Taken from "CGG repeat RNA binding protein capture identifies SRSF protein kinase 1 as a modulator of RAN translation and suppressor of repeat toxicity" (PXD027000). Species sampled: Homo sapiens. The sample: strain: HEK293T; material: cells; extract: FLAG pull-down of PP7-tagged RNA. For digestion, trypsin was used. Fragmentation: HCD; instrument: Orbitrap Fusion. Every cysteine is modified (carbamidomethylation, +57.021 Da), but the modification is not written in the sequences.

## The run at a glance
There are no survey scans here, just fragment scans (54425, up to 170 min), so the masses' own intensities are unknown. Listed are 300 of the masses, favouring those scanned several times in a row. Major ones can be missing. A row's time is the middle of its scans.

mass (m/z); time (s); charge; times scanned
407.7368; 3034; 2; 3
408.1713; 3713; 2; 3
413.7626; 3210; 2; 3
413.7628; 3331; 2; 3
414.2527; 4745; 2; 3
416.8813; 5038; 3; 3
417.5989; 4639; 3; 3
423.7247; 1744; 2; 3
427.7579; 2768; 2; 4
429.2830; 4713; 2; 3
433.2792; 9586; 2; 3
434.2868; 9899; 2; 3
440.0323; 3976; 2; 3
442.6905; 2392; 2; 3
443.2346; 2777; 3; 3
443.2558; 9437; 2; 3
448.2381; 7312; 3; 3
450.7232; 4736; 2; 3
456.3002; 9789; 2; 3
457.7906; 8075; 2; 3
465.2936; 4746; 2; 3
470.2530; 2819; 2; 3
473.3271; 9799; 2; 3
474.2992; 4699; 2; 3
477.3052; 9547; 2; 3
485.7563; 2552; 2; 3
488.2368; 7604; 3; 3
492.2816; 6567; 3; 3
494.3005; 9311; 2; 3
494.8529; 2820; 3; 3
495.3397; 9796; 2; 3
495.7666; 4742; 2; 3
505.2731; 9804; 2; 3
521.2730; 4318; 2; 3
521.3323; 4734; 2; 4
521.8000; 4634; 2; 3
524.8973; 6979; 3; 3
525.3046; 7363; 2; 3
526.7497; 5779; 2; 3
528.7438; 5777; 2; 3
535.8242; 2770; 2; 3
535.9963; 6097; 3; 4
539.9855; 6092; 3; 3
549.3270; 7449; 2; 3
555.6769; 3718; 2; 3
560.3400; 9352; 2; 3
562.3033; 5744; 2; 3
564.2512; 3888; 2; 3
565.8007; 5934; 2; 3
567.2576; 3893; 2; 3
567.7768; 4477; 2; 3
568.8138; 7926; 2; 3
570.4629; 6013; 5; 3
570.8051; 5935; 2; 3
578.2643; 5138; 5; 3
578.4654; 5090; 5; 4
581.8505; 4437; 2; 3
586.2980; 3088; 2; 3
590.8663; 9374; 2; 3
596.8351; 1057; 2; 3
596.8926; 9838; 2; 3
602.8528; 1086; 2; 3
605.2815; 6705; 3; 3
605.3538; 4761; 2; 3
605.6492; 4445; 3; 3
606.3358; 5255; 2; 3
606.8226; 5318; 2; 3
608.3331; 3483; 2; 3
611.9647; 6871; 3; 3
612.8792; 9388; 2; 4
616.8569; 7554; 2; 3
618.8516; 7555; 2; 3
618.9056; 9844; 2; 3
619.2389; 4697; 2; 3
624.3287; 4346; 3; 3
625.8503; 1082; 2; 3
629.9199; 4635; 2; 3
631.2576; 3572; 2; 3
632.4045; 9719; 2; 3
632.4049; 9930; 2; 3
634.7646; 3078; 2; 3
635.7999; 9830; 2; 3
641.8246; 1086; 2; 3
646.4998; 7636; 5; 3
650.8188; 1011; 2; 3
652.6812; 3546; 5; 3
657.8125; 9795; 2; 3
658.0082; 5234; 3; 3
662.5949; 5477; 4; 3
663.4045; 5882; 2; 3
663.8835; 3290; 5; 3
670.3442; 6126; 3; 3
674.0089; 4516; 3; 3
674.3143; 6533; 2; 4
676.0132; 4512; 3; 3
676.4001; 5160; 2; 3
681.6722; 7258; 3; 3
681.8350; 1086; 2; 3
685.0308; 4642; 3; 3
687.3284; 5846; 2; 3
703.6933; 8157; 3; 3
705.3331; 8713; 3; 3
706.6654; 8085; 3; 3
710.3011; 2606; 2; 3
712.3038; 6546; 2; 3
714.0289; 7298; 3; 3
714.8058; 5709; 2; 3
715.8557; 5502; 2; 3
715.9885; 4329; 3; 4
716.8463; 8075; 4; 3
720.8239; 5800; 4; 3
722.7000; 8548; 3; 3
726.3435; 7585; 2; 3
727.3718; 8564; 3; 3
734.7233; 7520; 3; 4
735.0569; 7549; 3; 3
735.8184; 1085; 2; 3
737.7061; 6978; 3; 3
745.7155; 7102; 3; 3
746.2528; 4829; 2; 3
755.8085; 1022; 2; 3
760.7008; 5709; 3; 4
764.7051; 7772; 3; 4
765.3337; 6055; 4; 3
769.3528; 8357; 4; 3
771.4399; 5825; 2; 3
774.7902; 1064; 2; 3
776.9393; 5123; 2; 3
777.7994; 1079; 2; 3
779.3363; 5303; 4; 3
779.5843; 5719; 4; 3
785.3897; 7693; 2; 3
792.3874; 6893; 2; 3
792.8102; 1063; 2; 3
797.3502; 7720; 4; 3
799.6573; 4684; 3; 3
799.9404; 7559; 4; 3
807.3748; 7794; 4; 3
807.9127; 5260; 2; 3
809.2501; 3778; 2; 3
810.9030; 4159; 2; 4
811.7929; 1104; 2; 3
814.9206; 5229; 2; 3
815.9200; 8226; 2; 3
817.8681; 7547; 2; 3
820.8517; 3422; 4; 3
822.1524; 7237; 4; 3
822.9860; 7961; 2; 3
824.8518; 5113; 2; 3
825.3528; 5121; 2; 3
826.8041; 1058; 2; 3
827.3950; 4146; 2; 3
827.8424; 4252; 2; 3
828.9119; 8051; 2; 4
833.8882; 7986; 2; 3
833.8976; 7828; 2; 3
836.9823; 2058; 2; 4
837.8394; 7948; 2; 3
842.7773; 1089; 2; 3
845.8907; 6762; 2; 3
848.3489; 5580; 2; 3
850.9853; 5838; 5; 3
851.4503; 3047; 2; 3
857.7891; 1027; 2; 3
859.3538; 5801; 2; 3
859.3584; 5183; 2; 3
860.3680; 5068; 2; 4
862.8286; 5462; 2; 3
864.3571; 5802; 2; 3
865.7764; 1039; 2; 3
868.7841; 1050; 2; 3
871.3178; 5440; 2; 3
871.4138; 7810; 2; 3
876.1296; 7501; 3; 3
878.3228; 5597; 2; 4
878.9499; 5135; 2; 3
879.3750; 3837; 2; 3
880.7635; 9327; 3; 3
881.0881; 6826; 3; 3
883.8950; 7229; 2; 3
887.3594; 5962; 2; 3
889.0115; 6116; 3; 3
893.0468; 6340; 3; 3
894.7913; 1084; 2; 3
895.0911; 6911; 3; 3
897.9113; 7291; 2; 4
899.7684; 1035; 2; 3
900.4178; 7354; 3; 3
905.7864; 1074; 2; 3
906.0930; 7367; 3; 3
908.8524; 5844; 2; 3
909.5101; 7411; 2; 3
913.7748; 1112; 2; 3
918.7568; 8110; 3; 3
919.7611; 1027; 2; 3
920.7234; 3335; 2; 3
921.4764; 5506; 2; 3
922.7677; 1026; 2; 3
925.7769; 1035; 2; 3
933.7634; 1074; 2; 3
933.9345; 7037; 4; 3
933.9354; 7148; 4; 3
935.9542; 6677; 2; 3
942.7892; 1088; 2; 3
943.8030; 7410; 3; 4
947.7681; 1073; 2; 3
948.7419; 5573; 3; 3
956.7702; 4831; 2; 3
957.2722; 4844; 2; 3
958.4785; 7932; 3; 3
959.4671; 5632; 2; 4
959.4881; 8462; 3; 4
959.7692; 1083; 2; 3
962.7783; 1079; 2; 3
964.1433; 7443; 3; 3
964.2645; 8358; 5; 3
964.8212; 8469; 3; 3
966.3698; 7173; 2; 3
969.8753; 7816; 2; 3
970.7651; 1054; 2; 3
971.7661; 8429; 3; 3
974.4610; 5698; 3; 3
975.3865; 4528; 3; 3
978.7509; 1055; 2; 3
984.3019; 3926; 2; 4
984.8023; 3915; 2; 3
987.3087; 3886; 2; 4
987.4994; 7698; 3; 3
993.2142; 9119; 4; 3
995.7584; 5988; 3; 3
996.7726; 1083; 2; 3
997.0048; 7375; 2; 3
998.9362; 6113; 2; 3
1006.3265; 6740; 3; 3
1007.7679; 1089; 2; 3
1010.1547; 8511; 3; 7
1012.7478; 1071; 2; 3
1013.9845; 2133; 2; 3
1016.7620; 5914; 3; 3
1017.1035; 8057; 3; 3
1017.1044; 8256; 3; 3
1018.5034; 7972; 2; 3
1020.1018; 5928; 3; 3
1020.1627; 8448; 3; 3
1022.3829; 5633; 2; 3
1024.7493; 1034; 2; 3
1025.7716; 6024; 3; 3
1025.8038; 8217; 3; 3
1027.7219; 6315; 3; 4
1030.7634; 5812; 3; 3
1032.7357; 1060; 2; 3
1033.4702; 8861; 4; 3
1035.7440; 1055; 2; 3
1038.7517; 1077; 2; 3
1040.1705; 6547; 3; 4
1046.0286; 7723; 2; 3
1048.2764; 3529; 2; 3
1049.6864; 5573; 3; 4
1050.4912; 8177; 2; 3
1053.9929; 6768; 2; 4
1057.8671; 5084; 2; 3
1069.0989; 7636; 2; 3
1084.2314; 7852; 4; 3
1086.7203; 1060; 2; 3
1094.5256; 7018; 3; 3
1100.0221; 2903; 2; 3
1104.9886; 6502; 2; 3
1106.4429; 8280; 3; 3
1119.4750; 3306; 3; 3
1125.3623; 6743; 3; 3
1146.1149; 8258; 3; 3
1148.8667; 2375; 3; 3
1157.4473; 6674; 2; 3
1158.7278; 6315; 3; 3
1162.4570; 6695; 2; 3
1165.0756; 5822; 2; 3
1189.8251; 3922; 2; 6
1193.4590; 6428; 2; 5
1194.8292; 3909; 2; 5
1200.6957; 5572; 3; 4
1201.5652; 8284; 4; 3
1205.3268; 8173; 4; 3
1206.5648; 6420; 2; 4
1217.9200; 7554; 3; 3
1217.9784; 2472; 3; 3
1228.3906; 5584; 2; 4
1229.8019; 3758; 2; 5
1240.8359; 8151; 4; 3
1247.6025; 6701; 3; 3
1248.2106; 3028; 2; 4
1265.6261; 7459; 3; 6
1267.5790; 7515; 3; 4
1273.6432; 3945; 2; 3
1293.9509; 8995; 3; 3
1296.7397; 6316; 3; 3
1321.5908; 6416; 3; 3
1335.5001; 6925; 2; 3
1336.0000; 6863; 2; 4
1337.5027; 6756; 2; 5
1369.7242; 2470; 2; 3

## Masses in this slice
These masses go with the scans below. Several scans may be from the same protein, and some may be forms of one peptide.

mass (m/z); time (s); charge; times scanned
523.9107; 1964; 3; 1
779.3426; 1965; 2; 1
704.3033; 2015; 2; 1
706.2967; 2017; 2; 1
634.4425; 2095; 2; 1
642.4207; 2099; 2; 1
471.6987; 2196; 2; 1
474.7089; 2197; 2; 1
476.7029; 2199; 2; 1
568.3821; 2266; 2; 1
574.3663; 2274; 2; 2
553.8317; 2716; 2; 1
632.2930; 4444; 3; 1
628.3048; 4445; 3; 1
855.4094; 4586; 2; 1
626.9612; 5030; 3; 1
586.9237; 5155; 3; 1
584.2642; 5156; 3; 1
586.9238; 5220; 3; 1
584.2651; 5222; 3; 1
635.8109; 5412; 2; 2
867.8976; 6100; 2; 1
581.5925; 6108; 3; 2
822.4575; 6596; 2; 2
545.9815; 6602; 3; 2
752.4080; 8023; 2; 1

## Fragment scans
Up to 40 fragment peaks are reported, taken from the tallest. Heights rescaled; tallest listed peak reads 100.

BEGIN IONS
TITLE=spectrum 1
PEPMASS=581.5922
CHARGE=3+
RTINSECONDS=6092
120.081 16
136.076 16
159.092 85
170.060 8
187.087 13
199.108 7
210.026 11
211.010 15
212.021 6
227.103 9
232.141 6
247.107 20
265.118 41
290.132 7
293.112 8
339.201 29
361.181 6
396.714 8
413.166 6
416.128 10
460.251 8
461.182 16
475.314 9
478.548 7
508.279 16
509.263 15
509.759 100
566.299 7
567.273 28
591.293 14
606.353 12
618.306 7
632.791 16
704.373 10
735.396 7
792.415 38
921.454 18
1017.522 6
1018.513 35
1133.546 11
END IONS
Putative IDs:
- EYWMDPEGEMK(+8.01)PGR(+10.01): 0.99
Labelled peaks:
- 136.076: immonium Y
- 159.092: immonium W
- 199.108: internal PE-CO
- 227.103: internal PE
- 265.118: a2
- 293.112: b2
- 339.201: y3
- 396.714: y7++
- 413.166: internal PEGE
- 461.182: b3-H2O
- 475.314: y4
- 509.759: y9++
- 567.273: y10++
- 606.353: y5
- 632.791: y11++
- 735.396: y6
- 792.415: y7
- 921.454: y8
- 1018.513: y9
- 1133.546: y10

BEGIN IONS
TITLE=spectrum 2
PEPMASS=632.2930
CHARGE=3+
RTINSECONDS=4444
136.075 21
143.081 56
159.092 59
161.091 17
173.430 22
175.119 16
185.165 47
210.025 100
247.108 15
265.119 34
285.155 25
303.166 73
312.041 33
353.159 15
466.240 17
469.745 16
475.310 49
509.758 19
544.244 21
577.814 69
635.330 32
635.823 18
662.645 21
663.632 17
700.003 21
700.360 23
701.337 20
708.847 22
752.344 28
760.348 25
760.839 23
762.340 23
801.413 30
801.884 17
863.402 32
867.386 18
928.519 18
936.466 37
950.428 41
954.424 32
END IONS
Putative IDs:
- EYWM(+15.99)DPEGEMK(+8.01)PGR(+10.01)K(+8.01): 0.90
Labelled peaks:
- 136.075: immonium Y
- 159.092: immonium W
- 265.119: a2
- 475.310: y4
- 577.814: y10++
- 635.330: y11++
- 708.847: y12++
- 801.884: y13++
- 928.519: y8

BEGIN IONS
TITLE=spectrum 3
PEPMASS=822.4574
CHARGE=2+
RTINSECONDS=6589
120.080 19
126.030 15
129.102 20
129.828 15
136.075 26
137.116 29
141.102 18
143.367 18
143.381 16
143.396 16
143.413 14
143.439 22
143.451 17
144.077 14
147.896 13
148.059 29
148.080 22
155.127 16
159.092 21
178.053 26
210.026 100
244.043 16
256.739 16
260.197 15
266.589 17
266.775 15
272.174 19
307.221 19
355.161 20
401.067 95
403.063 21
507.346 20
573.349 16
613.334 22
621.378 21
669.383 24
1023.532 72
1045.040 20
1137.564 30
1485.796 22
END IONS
Putative IDs:
- K(+8.01)GISLNPEQWSQLK(+8.01): 0.75
Labelled peaks:
- 137.116: y1-H2O
- 155.127: y1
- 159.092: immonium W
- 307.221: b3
- 355.161: internal PEQ
- 507.346: b5
- 621.378: b6
- 669.383: y5
- 1023.532: y8
- 1137.564: y9

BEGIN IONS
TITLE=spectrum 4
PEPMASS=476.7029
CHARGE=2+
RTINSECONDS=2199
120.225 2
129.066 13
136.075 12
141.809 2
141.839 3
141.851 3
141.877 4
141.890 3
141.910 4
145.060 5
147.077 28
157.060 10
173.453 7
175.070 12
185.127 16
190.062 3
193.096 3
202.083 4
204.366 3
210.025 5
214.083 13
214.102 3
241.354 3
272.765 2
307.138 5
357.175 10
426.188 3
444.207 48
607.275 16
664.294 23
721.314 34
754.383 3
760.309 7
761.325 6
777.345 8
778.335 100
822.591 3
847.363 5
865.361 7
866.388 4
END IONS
Putative IDs:
- SSGGGYSGDR(+10.01): 0.99
Labelled peaks:
- 136.075: immonium Y
- 145.060: internal SG
- 147.077: a2
- 157.060: b2-H2O
- 175.070: b2
- 185.127: y1
- 202.083: internal SGG
- 214.083: b3-H2O
- 357.175: y3
- 444.207: y4
- 607.275: y5
- 664.294: y6
- 721.314: y7
- 778.335: y8
- 847.363: y9-H2O
- 865.361: y9

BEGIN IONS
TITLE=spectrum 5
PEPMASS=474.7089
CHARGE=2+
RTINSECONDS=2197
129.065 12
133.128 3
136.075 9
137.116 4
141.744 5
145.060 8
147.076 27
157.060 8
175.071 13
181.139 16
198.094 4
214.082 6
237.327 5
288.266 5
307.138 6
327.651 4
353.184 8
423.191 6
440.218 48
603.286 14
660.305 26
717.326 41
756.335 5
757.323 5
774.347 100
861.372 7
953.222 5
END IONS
Relative to scan 4, this peptide measures about 3.99 Da lighter. Recurring here: scan 4's b2. Moved by the same mass: that scan's y1 to 181.139, y3 to 353.184, y4 to 440.218, y5 to 603.286, y6 to 660.305.
Putative IDs:
- SSGGGYSGDR(+6.02): 0.99
Labelled peaks:
- 136.075: immonium Y
- 145.060: internal SG
- 147.076: a2
- 157.060: b2-H2O
- 175.071: b2
- 181.139: y1
- 214.082: b3-H2O
- 353.184: y3
- 423.191: y4-NH3
- 440.218: y4
- 603.286: y5
- 660.305: y6
- 717.326: y7
- 756.335: y8-H2O
- 757.323: y8-NH3
- 774.347: y8
- 861.372: y9

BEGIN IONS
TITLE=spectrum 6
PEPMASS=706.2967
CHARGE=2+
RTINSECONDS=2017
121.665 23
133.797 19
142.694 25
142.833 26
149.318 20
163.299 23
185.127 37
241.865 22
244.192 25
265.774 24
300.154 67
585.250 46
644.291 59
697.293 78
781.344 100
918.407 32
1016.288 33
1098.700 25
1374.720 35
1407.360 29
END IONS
Putative IDs:
- ENYSHHTQDDR(+10.01): 0.99
Labelled peaks:
- 185.127: y1
- 300.154: y2
- 644.291: y5
- 697.293: p-H2O++
- 781.344: y6
- 918.407: y7

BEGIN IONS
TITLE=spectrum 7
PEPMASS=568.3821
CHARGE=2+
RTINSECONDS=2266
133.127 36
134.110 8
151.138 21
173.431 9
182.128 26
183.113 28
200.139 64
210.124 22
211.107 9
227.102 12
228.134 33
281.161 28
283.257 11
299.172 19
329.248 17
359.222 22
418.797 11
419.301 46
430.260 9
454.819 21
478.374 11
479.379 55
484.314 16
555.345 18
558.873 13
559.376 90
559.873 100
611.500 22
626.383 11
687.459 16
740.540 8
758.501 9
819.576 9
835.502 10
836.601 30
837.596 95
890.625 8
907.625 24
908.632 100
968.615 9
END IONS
Putative IDs:
- QVAPEK(+4.03)PVK(+4.03)K(+4.03): 0.99
Labelled peaks:
- 133.127: y1-H2O
- 134.110: y1-NH3
- 151.138: y1
- 200.139: a2
- 210.124: b2-H2O
- 211.107: b2-NH3
- 227.102: internal PE
- 228.134: b2
- 281.161: b3-H2O
- 283.257: y2
- 299.172: b3
- 329.248: internal K(+4.03)PV
- 359.222: internal PEK(+4.03)
- 419.301: y7++
- 430.260: internal APEK(+4.03)
- 454.819: y8++
- 479.379: y4
- 484.314: b9-H2O++
- 555.345: internal PEK(+4.03)PV
- 559.376: p-H2O++
- 559.873: p-NH3++
- 611.500: y5
- 687.459: internal PEK(+4.03)PVK(+4.03)
- 740.540: y6
- 819.576: y7-H2O
- 835.502: b8-H2O
- 837.596: y7
- 890.625: y8-H2O
- 908.632: y8

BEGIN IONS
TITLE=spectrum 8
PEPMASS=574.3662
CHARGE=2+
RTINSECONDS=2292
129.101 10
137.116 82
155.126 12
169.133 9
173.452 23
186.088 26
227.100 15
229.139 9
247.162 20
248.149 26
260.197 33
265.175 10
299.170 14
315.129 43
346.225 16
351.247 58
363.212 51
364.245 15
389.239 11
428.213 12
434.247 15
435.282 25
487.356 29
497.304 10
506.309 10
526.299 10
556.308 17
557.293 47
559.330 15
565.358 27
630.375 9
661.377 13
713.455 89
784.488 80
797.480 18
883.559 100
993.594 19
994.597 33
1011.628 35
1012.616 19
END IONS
Putative IDs:
- K(+8.01)QVAPEK(+8.01)PVK(+8.01): 0.99
Labelled peaks:
- 137.116: y1-H2O
- 155.126: y1
- 227.100: internal PE
- 247.162: b2-H2O
- 248.149: b2-NH3
- 265.175: b2
- 299.170: internal QVA
- 351.247: y3
- 363.212: internal PEK(+8.01)
- 364.245: b3
- 434.247: internal APEK(+8.01)
- 435.282: b4
- 487.356: y4
- 497.304: b9++
- 506.309: y9++
- 559.330: internal PEK(+8.01)PV
- 565.358: p-H2O++
- 661.377: b6
- 713.455: y6
- 784.488: y7
- 797.480: b7
- 883.559: y8
- 993.594: b9
- 994.597: y9-NH3
- 1011.628: y9

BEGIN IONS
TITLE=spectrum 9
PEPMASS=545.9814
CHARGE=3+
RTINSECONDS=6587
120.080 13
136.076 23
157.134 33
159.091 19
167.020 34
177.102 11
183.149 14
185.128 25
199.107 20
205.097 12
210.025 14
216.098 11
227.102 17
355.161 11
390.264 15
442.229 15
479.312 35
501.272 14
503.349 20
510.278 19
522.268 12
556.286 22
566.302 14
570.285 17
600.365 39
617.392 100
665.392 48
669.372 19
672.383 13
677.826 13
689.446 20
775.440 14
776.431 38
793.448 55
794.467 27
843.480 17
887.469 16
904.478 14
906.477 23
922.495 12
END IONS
Putative IDs:
- K(+4.03)GISLNPEQWSQLK(+4.03): 0.99
Labelled peaks:
- 159.091: immonium W
- 199.107: internal PE-CO
- 216.098: internal SQ
- 227.102: internal PE
- 355.161: internal PEQ
- 390.264: b4
- 479.312: y4
- 501.272: y8-H2O++
- 503.349: b5
- 510.278: y8++
- 600.365: b6-NH3
- 617.392: b6
- 665.392: y5
- 775.440: y6-H2O
- 776.431: y6-NH3
- 793.448: y6
- 843.480: b8
- 904.478: y7-H2O
- 922.495: y7

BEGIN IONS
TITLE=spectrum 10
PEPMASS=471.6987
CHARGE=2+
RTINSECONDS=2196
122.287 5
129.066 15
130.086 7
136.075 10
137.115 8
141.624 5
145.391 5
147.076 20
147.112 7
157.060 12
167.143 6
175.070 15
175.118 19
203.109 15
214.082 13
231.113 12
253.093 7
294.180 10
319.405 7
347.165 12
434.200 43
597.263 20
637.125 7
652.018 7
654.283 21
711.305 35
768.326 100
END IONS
Against scan 5, the neutral mass is about 6.02 Da lighter. The peaks in common include scan 5's b2. Moved by the same mass: that scan's y1 to 175.118, y3 to 347.165, y4 to 434.200, y5 to 597.263, y6 to 654.283.
Putative IDs:
- SSGGGYSGDR: 0.99
Labelled peaks:
- 136.075: immonium Y
- 147.076: a2
- 157.060: b2-H2O
- 175.070: b2
- 175.118: y1
- 214.082: b3-H2O
- 347.165: y3
- 434.200: y4
- 597.263: y5
- 654.283: y6
- 711.305: y7
- 768.326: y8

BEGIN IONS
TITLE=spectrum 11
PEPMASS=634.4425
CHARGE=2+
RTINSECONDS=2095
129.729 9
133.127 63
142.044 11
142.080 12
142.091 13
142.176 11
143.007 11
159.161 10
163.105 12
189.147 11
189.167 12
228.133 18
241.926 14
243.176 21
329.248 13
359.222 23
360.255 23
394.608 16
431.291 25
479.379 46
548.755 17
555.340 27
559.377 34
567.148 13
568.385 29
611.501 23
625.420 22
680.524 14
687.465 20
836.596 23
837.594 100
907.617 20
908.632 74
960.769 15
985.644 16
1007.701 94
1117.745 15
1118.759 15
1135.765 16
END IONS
Relative to scan 7, the neutral mass is about 132.12 Da heavier. The peaks in common include that scan's y4, y5, y7 and y8. Shifted by that mass: that scan's b2 to 360.255 (b3 here), b3 to 431.291 (b4 here).
Putative IDs:
- K(+4.03)QVAPEK(+4.03)PVK(+4.03)K(+4.03): 0.99
Labelled peaks:
- 133.127: y1-H2O
- 228.133: internal QV
- 243.176: b2-H2O
- 329.248: internal K(+4.03)PV
- 359.222: internal PEK(+4.03)
- 360.255: b3
- 431.291: b4
- 479.379: y4
- 559.377: b10++
- 568.385: y10++
- 611.501: y5
- 687.465: internal PEK(+4.03)PVK(+4.03)
- 837.594: y7
- 908.632: y8
- 1007.701: y9
- 1117.745: b10
- 1135.765: y10

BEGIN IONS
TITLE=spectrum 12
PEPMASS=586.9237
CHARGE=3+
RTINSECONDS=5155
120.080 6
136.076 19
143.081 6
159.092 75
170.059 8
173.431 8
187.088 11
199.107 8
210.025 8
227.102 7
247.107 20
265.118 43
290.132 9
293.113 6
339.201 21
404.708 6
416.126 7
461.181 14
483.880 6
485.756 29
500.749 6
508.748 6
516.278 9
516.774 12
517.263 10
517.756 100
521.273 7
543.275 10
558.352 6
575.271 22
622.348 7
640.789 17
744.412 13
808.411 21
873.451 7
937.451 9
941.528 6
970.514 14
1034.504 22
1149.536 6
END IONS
Relative to scan 1, this peptide measures about 15.99 Da heavier. Shared peaks include that scan's b2 and y3. Shifted by that mass, divided by the ion's charge: scan 1's y5 to 622.348, y7 to 808.411, y7++ to 404.708, y8 to 937.451, y9 to 1034.504.
Putative IDs:
- EYWMDPEGEM(+15.99)K(+8.01)PGR(+10.01): 0.99
Labelled peaks:
- 136.076: immonium Y
- 159.092: immonium W
- 199.107: internal PE-CO
- 227.102: internal PE
- 265.118: a2
- 293.113: b2
- 339.201: y3
- 404.708: y7++
- 461.181: b3-H2O
- 485.756: y9-CH4SO++
- 508.748: y9-H2O++
- 517.756: y9++
- 558.352: y5-CH4SO
- 575.271: y10++
- 622.348: y5
- 640.789: y11++
- 744.412: y7-CH4SO
- 808.411: y7
- 873.451: y8-CH4SO
- 937.451: y8
- 970.514: y9-CH4SO
- 1034.504: y9
- 1149.536: y10

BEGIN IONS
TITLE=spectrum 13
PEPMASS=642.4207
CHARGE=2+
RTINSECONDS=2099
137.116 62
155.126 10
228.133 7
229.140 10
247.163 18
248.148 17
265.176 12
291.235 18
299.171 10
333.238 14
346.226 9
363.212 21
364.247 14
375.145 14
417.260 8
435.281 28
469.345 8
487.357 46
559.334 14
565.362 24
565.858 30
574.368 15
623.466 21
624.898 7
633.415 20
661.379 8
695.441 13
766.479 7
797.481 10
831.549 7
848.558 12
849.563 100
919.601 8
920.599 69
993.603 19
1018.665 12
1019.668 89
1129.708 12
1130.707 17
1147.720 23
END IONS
Relative to scan 8, the neutral mass is about 136.11 Da heavier. Recurring here: scan 8's b2, b3, b4, b6, b7, b9 and y1. Moved by the same mass, divided by the ion's charge: scan 8's b9++ to 565.362 (b10++ here), y3 to 487.357 (y4 here), y4 to 623.466 (y5 here), y6 to 849.563 (y7 here), y7 to 920.599 (y8 here).
Putative IDs:
- K(+8.01)QVAPEK(+8.01)PVK(+8.01)K(+8.01): 0.99
Labelled peaks:
- 137.116: y1-H2O
- 155.126: y1
- 228.133: internal QV
- 247.163: b2-H2O
- 248.148: b2-NH3
- 265.176: b2
- 291.235: y2
- 299.171: internal QVA
- 333.238: internal K(+8.01)PV
- 346.226: b3-H2O
- 363.212: internal PEK(+8.01)
- 364.247: b3
- 435.281: b4
- 469.345: y4-H2O
- 487.357: y4
- 559.334: internal PEK(+8.01)PV
- 565.362: b10++
- 565.858: y10-NH3++
- 574.368: y10++
- 623.466: y5
- 633.415: p-H2O++
- 661.379: b6
- 695.441: internal PEK(+8.01)PVK(+8.01)
- 797.481: b7
- 831.549: y7-H2O
- 849.563: y7
- 920.599: y8
- 993.603: b9
- 1019.668: y9
- 1129.708: b10
- 1130.707: y10-NH3
- 1147.720: y10

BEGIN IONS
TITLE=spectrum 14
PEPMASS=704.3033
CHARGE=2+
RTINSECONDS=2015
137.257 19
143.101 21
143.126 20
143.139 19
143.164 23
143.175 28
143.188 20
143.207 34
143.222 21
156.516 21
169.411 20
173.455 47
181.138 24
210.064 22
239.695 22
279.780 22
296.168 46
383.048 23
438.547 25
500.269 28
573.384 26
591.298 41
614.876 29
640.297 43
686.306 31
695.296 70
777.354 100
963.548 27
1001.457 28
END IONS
Against scan 6, the neutral mass is about 3.99 Da lighter. Shifted by that mass: that scan's y1 to 181.138, y2 to 296.168, y5 to 640.297, y6 to 777.354.
Putative IDs:
- ENYSHHTQDDR(+6.02): 0.99
Labelled peaks:
- 181.138: y1
- 296.168: y2
- 640.297: y5
- 695.296: p-H2O++
- 777.354: y6

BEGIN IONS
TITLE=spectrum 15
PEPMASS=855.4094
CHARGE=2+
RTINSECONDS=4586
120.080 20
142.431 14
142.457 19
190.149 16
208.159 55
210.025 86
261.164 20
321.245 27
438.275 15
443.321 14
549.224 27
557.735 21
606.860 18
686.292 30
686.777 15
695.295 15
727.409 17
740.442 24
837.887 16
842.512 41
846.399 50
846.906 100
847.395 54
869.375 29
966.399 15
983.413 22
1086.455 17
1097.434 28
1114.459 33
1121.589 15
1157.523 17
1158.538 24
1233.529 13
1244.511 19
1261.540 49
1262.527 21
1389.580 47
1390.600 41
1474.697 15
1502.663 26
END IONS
Putative IDs:
- QSSSSR(+6.02)DDNMFQIGK(+4.03): 0.65
Labelled peaks:
- 120.080: immonium F
- 190.149: y2-H2O
- 208.159: y2
- 321.245: y3
- 549.224: b10-NH3++
- 557.735: b10++
- 686.292: b12-H2O++
- 686.777: b12-NH3++
- 695.295: b12++
- 727.409: y6
- 846.399: p-H2O++
- 846.906: p-NH3++
- 869.375: b8
- 966.399: b9-NH3
- 983.413: b9
- 1086.455: a10
- 1097.434: b10-NH3
- 1114.459: b10
- 1233.529: a11
- 1244.511: b11-NH3
- 1261.540: b11
- 1389.580: b12
- 1502.663: b13

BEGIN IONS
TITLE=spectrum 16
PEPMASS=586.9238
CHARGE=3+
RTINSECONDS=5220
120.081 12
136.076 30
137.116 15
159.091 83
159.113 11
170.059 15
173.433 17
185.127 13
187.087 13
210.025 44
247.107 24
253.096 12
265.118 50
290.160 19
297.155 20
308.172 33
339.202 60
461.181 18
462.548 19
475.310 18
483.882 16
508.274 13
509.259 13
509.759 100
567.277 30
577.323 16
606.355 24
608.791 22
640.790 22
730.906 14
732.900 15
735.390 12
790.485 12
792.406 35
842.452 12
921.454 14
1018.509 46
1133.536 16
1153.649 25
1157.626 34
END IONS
Compared with scan 1, this peptide measures about 15.99 Da heavier. The peaks in common include scan 1's y5, y6, y7, y8, y9, y9++, y10 and y10++. Moved by the same mass, divided by the ion's charge: scan 1's y11++ to 640.790.
Putative IDs:
- EYWM(+15.99)DPEGEMK(+8.01)PGR(+10.01): 0.99
Labelled peaks:
- 136.076: immonium Y
- 159.091: immonium W
- 185.127: y1
- 265.118: a2
- 339.202: y3
- 461.181: b3-H2O
- 475.310: y4
- 509.759: y9++
- 567.277: y10++
- 606.355: y5
- 608.791: y11-CH4SO++
- 640.790: y11++
- 735.390: y6
- 792.406: y7
- 921.454: y8
- 1018.509: y9
- 1133.536: y10

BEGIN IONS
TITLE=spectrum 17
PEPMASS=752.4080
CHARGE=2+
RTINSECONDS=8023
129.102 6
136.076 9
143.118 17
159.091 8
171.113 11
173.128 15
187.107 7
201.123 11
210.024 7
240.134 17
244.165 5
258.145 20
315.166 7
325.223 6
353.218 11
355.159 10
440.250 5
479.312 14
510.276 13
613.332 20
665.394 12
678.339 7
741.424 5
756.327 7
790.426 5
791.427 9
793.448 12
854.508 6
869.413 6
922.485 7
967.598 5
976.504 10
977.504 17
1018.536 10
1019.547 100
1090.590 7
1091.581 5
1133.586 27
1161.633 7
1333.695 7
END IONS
Relative to scan 9, the neutral mass is about 132.12 Da lighter. Recurring here: that scan's y4, y5, y6, y7 and y8++. Shifted by that mass: that scan's b4 to 258.145 (b3 here).
Putative IDs:
- GISLNPEQWSQLK(+4.03): 0.99
Labelled peaks:
- 143.118: a2
- 159.091: immonium W
- 171.113: b2
- 173.128: internal IS-CO
- 201.123: internal IS
- 240.134: b3-H2O
- 258.145: b3
- 315.166: internal SLN
- 353.218: b4-H2O
- 355.159: internal PEQ
- 479.312: y4
- 510.276: y8++
- 665.394: y5
- 756.327: internal PEQWSQ
- 793.448: y6
- 922.485: y7
- 1019.547: y8
- 1133.586: y9
- 1333.695: y11

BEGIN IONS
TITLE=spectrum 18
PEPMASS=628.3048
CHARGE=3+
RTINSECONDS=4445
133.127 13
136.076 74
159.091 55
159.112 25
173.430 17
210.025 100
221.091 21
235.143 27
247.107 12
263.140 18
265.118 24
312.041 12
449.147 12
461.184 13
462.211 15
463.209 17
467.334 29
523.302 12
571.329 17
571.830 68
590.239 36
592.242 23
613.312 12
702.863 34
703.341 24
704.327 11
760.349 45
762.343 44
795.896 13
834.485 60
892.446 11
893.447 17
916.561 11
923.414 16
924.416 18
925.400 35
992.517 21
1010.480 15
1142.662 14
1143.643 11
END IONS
Relative to scan 2, the neutral mass is about 11.96 Da lighter. Moved by the same mass, divided by the ion's charge: scan 2's y8 to 916.561, y10++ to 571.830, y12++ to 702.863, y13++ to 795.896.
Putative IDs:
- EYWM(+15.99)DPEGEMK(+4.03)PGR(+6.02)K(+4.03): 0.90
Labelled peaks:
- 133.127: y1-H2O
- 136.076: immonium Y
- 159.091: immonium W
- 265.118: a2
- 449.147: internal WM(+15.99)D
- 461.184: b3-H2O
- 467.334: y4
- 523.302: y9++
- 571.830: y10++
- 702.863: y12++
- 795.896: y13++
- 916.561: y8
- 1142.662: y10

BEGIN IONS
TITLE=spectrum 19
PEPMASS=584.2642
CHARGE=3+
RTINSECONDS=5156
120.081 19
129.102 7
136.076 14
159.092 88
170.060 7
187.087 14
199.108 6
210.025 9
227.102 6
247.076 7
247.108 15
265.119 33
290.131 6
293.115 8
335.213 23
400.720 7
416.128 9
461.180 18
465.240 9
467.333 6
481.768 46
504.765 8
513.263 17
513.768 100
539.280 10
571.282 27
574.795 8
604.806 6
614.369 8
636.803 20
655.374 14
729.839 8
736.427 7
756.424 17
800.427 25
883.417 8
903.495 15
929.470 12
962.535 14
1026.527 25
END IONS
Relative to scan 18, this peptide measures about 132.12 Da lighter. Shifted by that mass, divided by the ion's charge: that scan's y4 to 335.213 (y3 here), y12++ to 636.803 (y11++ here), y13++ to 729.839 (y12++ here).
Putative IDs:
- EYWMDPEGEM(+15.99)K(+4.03)PGR(+6.02): 0.99
Labelled peaks:
- 136.076: immonium Y
- 159.092: immonium W
- 199.108: internal PE-CO
- 227.102: internal PE
- 247.076: internal MD
- 265.119: a2
- 293.115: b2
- 335.213: y3
- 400.720: y7++
- 461.180: b3-H2O
- 465.240: y8++
- 467.333: y4
- 481.768: y9-CH4SO++
- 504.765: y9-H2O++
- 513.768: y9++
- 539.280: y10-CH4SO++
- 571.282: y10++
- 604.806: y11-CH4SO++
- 614.369: y5
- 636.803: y11++
- 729.839: y12++
- 800.427: y7
- 929.470: y8
- 962.535: y9-CH4SO
- 1026.527: y9

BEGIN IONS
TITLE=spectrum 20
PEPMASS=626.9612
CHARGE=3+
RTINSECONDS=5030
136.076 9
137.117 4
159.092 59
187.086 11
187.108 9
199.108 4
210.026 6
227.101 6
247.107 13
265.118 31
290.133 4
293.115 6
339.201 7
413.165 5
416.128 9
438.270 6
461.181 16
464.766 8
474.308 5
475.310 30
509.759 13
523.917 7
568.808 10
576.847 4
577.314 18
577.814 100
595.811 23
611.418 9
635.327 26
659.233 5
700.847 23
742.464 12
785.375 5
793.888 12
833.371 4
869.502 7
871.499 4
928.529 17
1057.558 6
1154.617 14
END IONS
Compared with scan 2, this peptide measures about 16.00 Da lighter. Recurring here: scan 2's y4, y8, y10++ and y11++. Moved by the same mass, divided by the ion's charge: scan 2's y12++ to 700.847, y13++ to 793.888.
Putative IDs:
- EYWMDPEGEMK(+8.01)PGR(+10.01)K(+8.01): 0.99
Labelled peaks:
- 136.076: immonium Y
- 137.117: y1-H2O
- 159.092: immonium W
- 199.108: internal PE-CO
- 227.101: internal PE
- 265.118: a2
- 293.115: b2
- 413.165: internal PEGE
- 461.181: b3-H2O
- 464.766: y8++
- 475.310: y4
- 568.808: y10-H2O++
- 577.814: y10++
- 611.418: y5
- 635.327: y11++
- 700.847: y12++
- 742.464: y6
- 785.375: y13-NH3++
- 793.888: y13++
- 871.499: y7
- 928.529: y8
- 1057.558: y9
- 1154.617: y10

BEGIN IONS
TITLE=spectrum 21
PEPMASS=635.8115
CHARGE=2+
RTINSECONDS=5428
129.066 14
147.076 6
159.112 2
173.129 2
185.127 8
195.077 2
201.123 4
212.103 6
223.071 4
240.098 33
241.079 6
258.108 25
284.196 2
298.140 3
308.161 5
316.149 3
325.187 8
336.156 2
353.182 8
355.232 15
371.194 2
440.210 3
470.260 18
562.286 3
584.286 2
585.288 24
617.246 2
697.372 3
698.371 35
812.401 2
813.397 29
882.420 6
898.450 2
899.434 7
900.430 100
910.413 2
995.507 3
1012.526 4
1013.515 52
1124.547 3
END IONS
Putative IDs:
- EQISDIDDAVR(+10.01): 0.99
Labelled peaks:
- 173.129: internal IS-CO
- 185.127: y1
- 201.123: internal IS
- 240.098: b2-H2O
- 241.079: b2-NH3
- 258.108: b2
- 284.196: y2
- 298.140: internal ISD-H2O
- 316.149: internal ISD
- 353.182: b3-H2O
- 355.232: y3
- 371.194: b3
- 440.210: b4-H2O
- 470.260: y4
- 562.286: y10-H2O++
- 585.288: y5
- 698.371: y6
- 813.397: y7
- 882.420: y8-H2O
- 900.430: y8
- 995.507: y9-H2O
- 1013.515: y9
- 1124.547: y10-NH3

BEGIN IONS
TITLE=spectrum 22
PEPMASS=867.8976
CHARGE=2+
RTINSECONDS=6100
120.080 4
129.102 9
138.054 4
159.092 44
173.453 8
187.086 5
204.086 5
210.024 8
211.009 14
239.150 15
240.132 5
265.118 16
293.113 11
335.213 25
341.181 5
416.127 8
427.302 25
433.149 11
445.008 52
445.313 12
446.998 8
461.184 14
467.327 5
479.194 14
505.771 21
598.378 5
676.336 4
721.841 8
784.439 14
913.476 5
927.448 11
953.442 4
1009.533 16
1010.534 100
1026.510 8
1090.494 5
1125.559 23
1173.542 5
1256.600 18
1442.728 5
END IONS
Against scan 19, the neutral mass is about 15.99 Da lighter. Shared peaks include scan 19's b2 and y3. Shifted by that mass, divided by the ion's charge: that scan's y5 to 598.378, y7 to 784.439, y8 to 913.476, y9 to 1010.534, y9++ to 505.771.
Putative IDs:
- EYWMDPEGEMK(+4.03)PGR(+6.02): 0.99
Labelled peaks:
- 159.092: immonium W
- 265.118: a2
- 293.113: b2
- 335.213: y3
- 461.184: b3-H2O
- 479.194: b3
- 505.771: y9++
- 598.378: y5
- 721.841: y12++
- 784.439: y7
- 913.476: y8
- 1010.534: y9
- 1125.559: y10
- 1256.600: y11

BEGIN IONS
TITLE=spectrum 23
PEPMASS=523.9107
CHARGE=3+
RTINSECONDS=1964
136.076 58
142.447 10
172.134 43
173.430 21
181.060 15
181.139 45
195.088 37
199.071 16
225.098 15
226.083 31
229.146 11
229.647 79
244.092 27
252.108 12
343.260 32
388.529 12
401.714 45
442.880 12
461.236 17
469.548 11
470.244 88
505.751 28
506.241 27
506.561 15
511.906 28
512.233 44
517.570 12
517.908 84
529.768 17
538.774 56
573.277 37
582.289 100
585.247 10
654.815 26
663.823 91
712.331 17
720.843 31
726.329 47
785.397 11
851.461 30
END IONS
Putative IDs:
- ENYSHHTQDDR(+6.02)R(+6.02): 0.99
Labelled peaks:
- 136.076: immonium Y
- 172.134: y2++
- 181.139: y1
- 225.098: internal SH
- 226.083: b2-H2O
- 229.647: y3++
- 244.092: b2
- 343.260: y2
- 388.529: y9+++
- 401.714: y6++
- 442.880: y10+++
- 461.236: y7-H2O++
- 470.244: y7++
- 517.908: p-H2O+++
- 529.768: y8-H2O++
- 538.774: y8++
- 582.289: y9++
- 654.815: y10-H2O++
- 663.823: y10++
- 712.331: y11-NH3++
- 720.843: y11++
- 785.397: y6-NH3

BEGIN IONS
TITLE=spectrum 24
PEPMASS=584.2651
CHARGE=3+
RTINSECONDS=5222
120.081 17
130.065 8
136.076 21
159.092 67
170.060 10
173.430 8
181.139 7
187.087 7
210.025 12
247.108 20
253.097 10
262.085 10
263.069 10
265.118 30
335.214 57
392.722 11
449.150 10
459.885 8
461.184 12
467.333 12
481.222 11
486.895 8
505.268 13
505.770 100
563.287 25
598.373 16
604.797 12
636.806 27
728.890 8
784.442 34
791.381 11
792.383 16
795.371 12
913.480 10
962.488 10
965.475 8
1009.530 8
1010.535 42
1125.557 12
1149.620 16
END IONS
Same precursor as scan 19. A modification may sit on another residue here, which would move the fragments between the two sites. Recurring here: scan 19's y3, y4 and y11++.
Putative IDs:
- EYWM(+15.99)DPEGEMK(+4.03)PGR(+6.02): 0.99
Labelled peaks:
- 136.076: immonium Y
- 159.092: immonium W
- 181.139: y1
- 263.069: internal M(+15.99)D
- 265.118: a2
- 335.214: y3
- 392.722: y7++
- 449.150: internal WM(+15.99)D
- 461.184: b3-H2O
- 467.333: y4
- 486.895: y12+++
- 505.770: y9++
- 563.287: y10++
- 598.373: y5
- 636.806: y11++
- 784.442: y7
- 913.480: y8
- 1010.535: y9
- 1125.557: y10

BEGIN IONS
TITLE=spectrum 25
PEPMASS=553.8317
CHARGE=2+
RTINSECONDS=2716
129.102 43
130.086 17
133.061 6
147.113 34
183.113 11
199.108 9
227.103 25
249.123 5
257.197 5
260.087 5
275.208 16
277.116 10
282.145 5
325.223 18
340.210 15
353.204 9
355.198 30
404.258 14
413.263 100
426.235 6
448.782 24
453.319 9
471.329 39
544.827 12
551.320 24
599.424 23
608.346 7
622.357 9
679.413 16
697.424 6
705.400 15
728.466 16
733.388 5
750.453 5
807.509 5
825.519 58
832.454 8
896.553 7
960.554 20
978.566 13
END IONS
Putative IDs:
- (-17.03)-QVAPEKPVKK: 0.99
Labelled peaks:
- 129.102: y1-H2O
- 130.086: y1-NH3
- 147.113: y1
- 183.113: a2
- 199.108: internal PE-CO
- 227.103: internal PE
- 257.197: y2-H2O
- 275.208: y2
- 282.145: b3
- 325.223: internal KPV
- 355.198: internal PEK
- 404.258: y7-H2O++
- 413.263: y7++
- 426.235: internal APEK
- 448.782: y8++
- 453.319: y4-H2O
- 471.329: y4
- 544.827: p-H2O++
- 551.320: internal PEKPV
- 599.424: y5
- 679.413: internal PEKPVK
- 728.466: y6
- 733.388: b7
- 807.509: y7-H2O
- 825.519: y7
- 832.454: b8
- 896.553: y8
- 960.554: b9

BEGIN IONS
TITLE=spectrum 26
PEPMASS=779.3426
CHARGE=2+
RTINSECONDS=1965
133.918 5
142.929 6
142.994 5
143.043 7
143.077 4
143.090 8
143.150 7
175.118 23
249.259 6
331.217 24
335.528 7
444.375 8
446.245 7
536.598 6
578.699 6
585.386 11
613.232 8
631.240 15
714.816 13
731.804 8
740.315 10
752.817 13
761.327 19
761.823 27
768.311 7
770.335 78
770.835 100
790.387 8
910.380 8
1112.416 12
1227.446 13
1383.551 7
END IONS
Relative to scan 6, the neutral mass is about 146.09 Da heavier. Moved by the same mass: scan 6's y1 to 331.217 (y2 here), y2 to 446.245 (y3 here), y5 to 790.387 (y6 here).
Putative IDs:
- ENYSHHTQDDRR: 0.99
Labelled peaks:
- 175.118: y1
- 331.217: y2
- 446.245: y3
- 613.232: b5-H2O
- 631.240: b5
- 714.816: y11++
- 768.311: b6
- 770.335: p-H2O++
- 770.835: p-NH3++
- 790.387: y6
- 1112.416: b9
- 1227.446: b10
- 1383.551: b11

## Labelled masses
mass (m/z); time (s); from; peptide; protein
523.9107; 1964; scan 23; ENYSHHTQDDR(+6.02)R(+6.02); TAF15
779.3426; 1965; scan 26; ENYSHHTQDDRR; TAF15
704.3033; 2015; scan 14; ENYSHHTQDDR(+6.02); TAF15
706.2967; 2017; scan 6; ENYSHHTQDDR(+10.01); TAF15
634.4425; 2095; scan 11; K(+4.03)QVAPEK(+4.03)PVK(+4.03)K(+4.03); SUB1
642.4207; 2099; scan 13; K(+8.01)QVAPEK(+8.01)PVK(+8.01)K(+8.01); SUB1
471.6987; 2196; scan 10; SSGGGYSGDR; TAF15
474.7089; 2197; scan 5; SSGGGYSGDR(+6.02); TAF15
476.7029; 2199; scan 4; SSGGGYSGDR(+10.01); TAF15
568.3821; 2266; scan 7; QVAPEK(+4.03)PVK(+4.03)K(+4.03); SUB1
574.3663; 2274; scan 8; K(+8.01)QVAPEK(+8.01)PVK(+8.01); SUB1
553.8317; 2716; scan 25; (-17.03)-QVAPEKPVKK; SUB1
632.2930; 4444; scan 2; EYWM(+15.99)DPEGEMK(+8.01)PGR(+10.01)K(+8.01); SUB1
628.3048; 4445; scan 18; EYWM(+15.99)DPEGEMK(+4.03)PGR(+6.02)K(+4.03); SUB1
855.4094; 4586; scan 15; QSSSSR(+6.02)DDNMFQIGK(+4.03) (uncertain); SUB1, if the peptide is right
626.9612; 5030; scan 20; EYWMDPEGEMK(+8.01)PGR(+10.01)K(+8.01); SUB1
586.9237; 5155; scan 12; EYWMDPEGEM(+15.99)K(+8.01)PGR(+10.01); SUB1
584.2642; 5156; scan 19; EYWMDPEGEM(+15.99)K(+4.03)PGR(+6.02); SUB1
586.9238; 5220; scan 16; EYWM(+15.99)DPEGEMK(+8.01)PGR(+10.01); SUB1
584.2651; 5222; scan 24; EYWM(+15.99)DPEGEMK(+4.03)PGR(+6.02); SUB1
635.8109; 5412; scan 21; EQISDIDDAVR(+10.01); SUB1
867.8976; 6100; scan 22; EYWMDPEGEMK(+4.03)PGR(+6.02); SUB1
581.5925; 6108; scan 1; EYWMDPEGEMK(+8.01)PGR(+10.01); SUB1
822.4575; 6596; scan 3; K(+8.01)GISLNPEQWSQLK(+8.01) (uncertain); SUB1, if the peptide is right
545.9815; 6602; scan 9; K(+4.03)GISLNPEQWSQLK(+4.03); SUB1
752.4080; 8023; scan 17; GISLNPEQWSQLK(+4.03); SUB1

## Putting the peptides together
- Scans 1, 2, 7, 8, 9, 11, 12, 13, 16, 17, 18, 19, 20, 21, 22, 24 and 25: 8 peptides of Activated RNA polymerase II transcriptional coactivator p15 (SUB1, P53999). These scans cover residues 29-39 and 87-125 of its 127 residues. Scans 3 and 15 may belong here too.
- Scans 4, 5, 6, 10, 14, 23 and 26: 3 peptides of TATA-binding protein-associated factor 2N (TAF15, Q92804). These scans cover residues 154-165 and 432-441 of its 592 residues.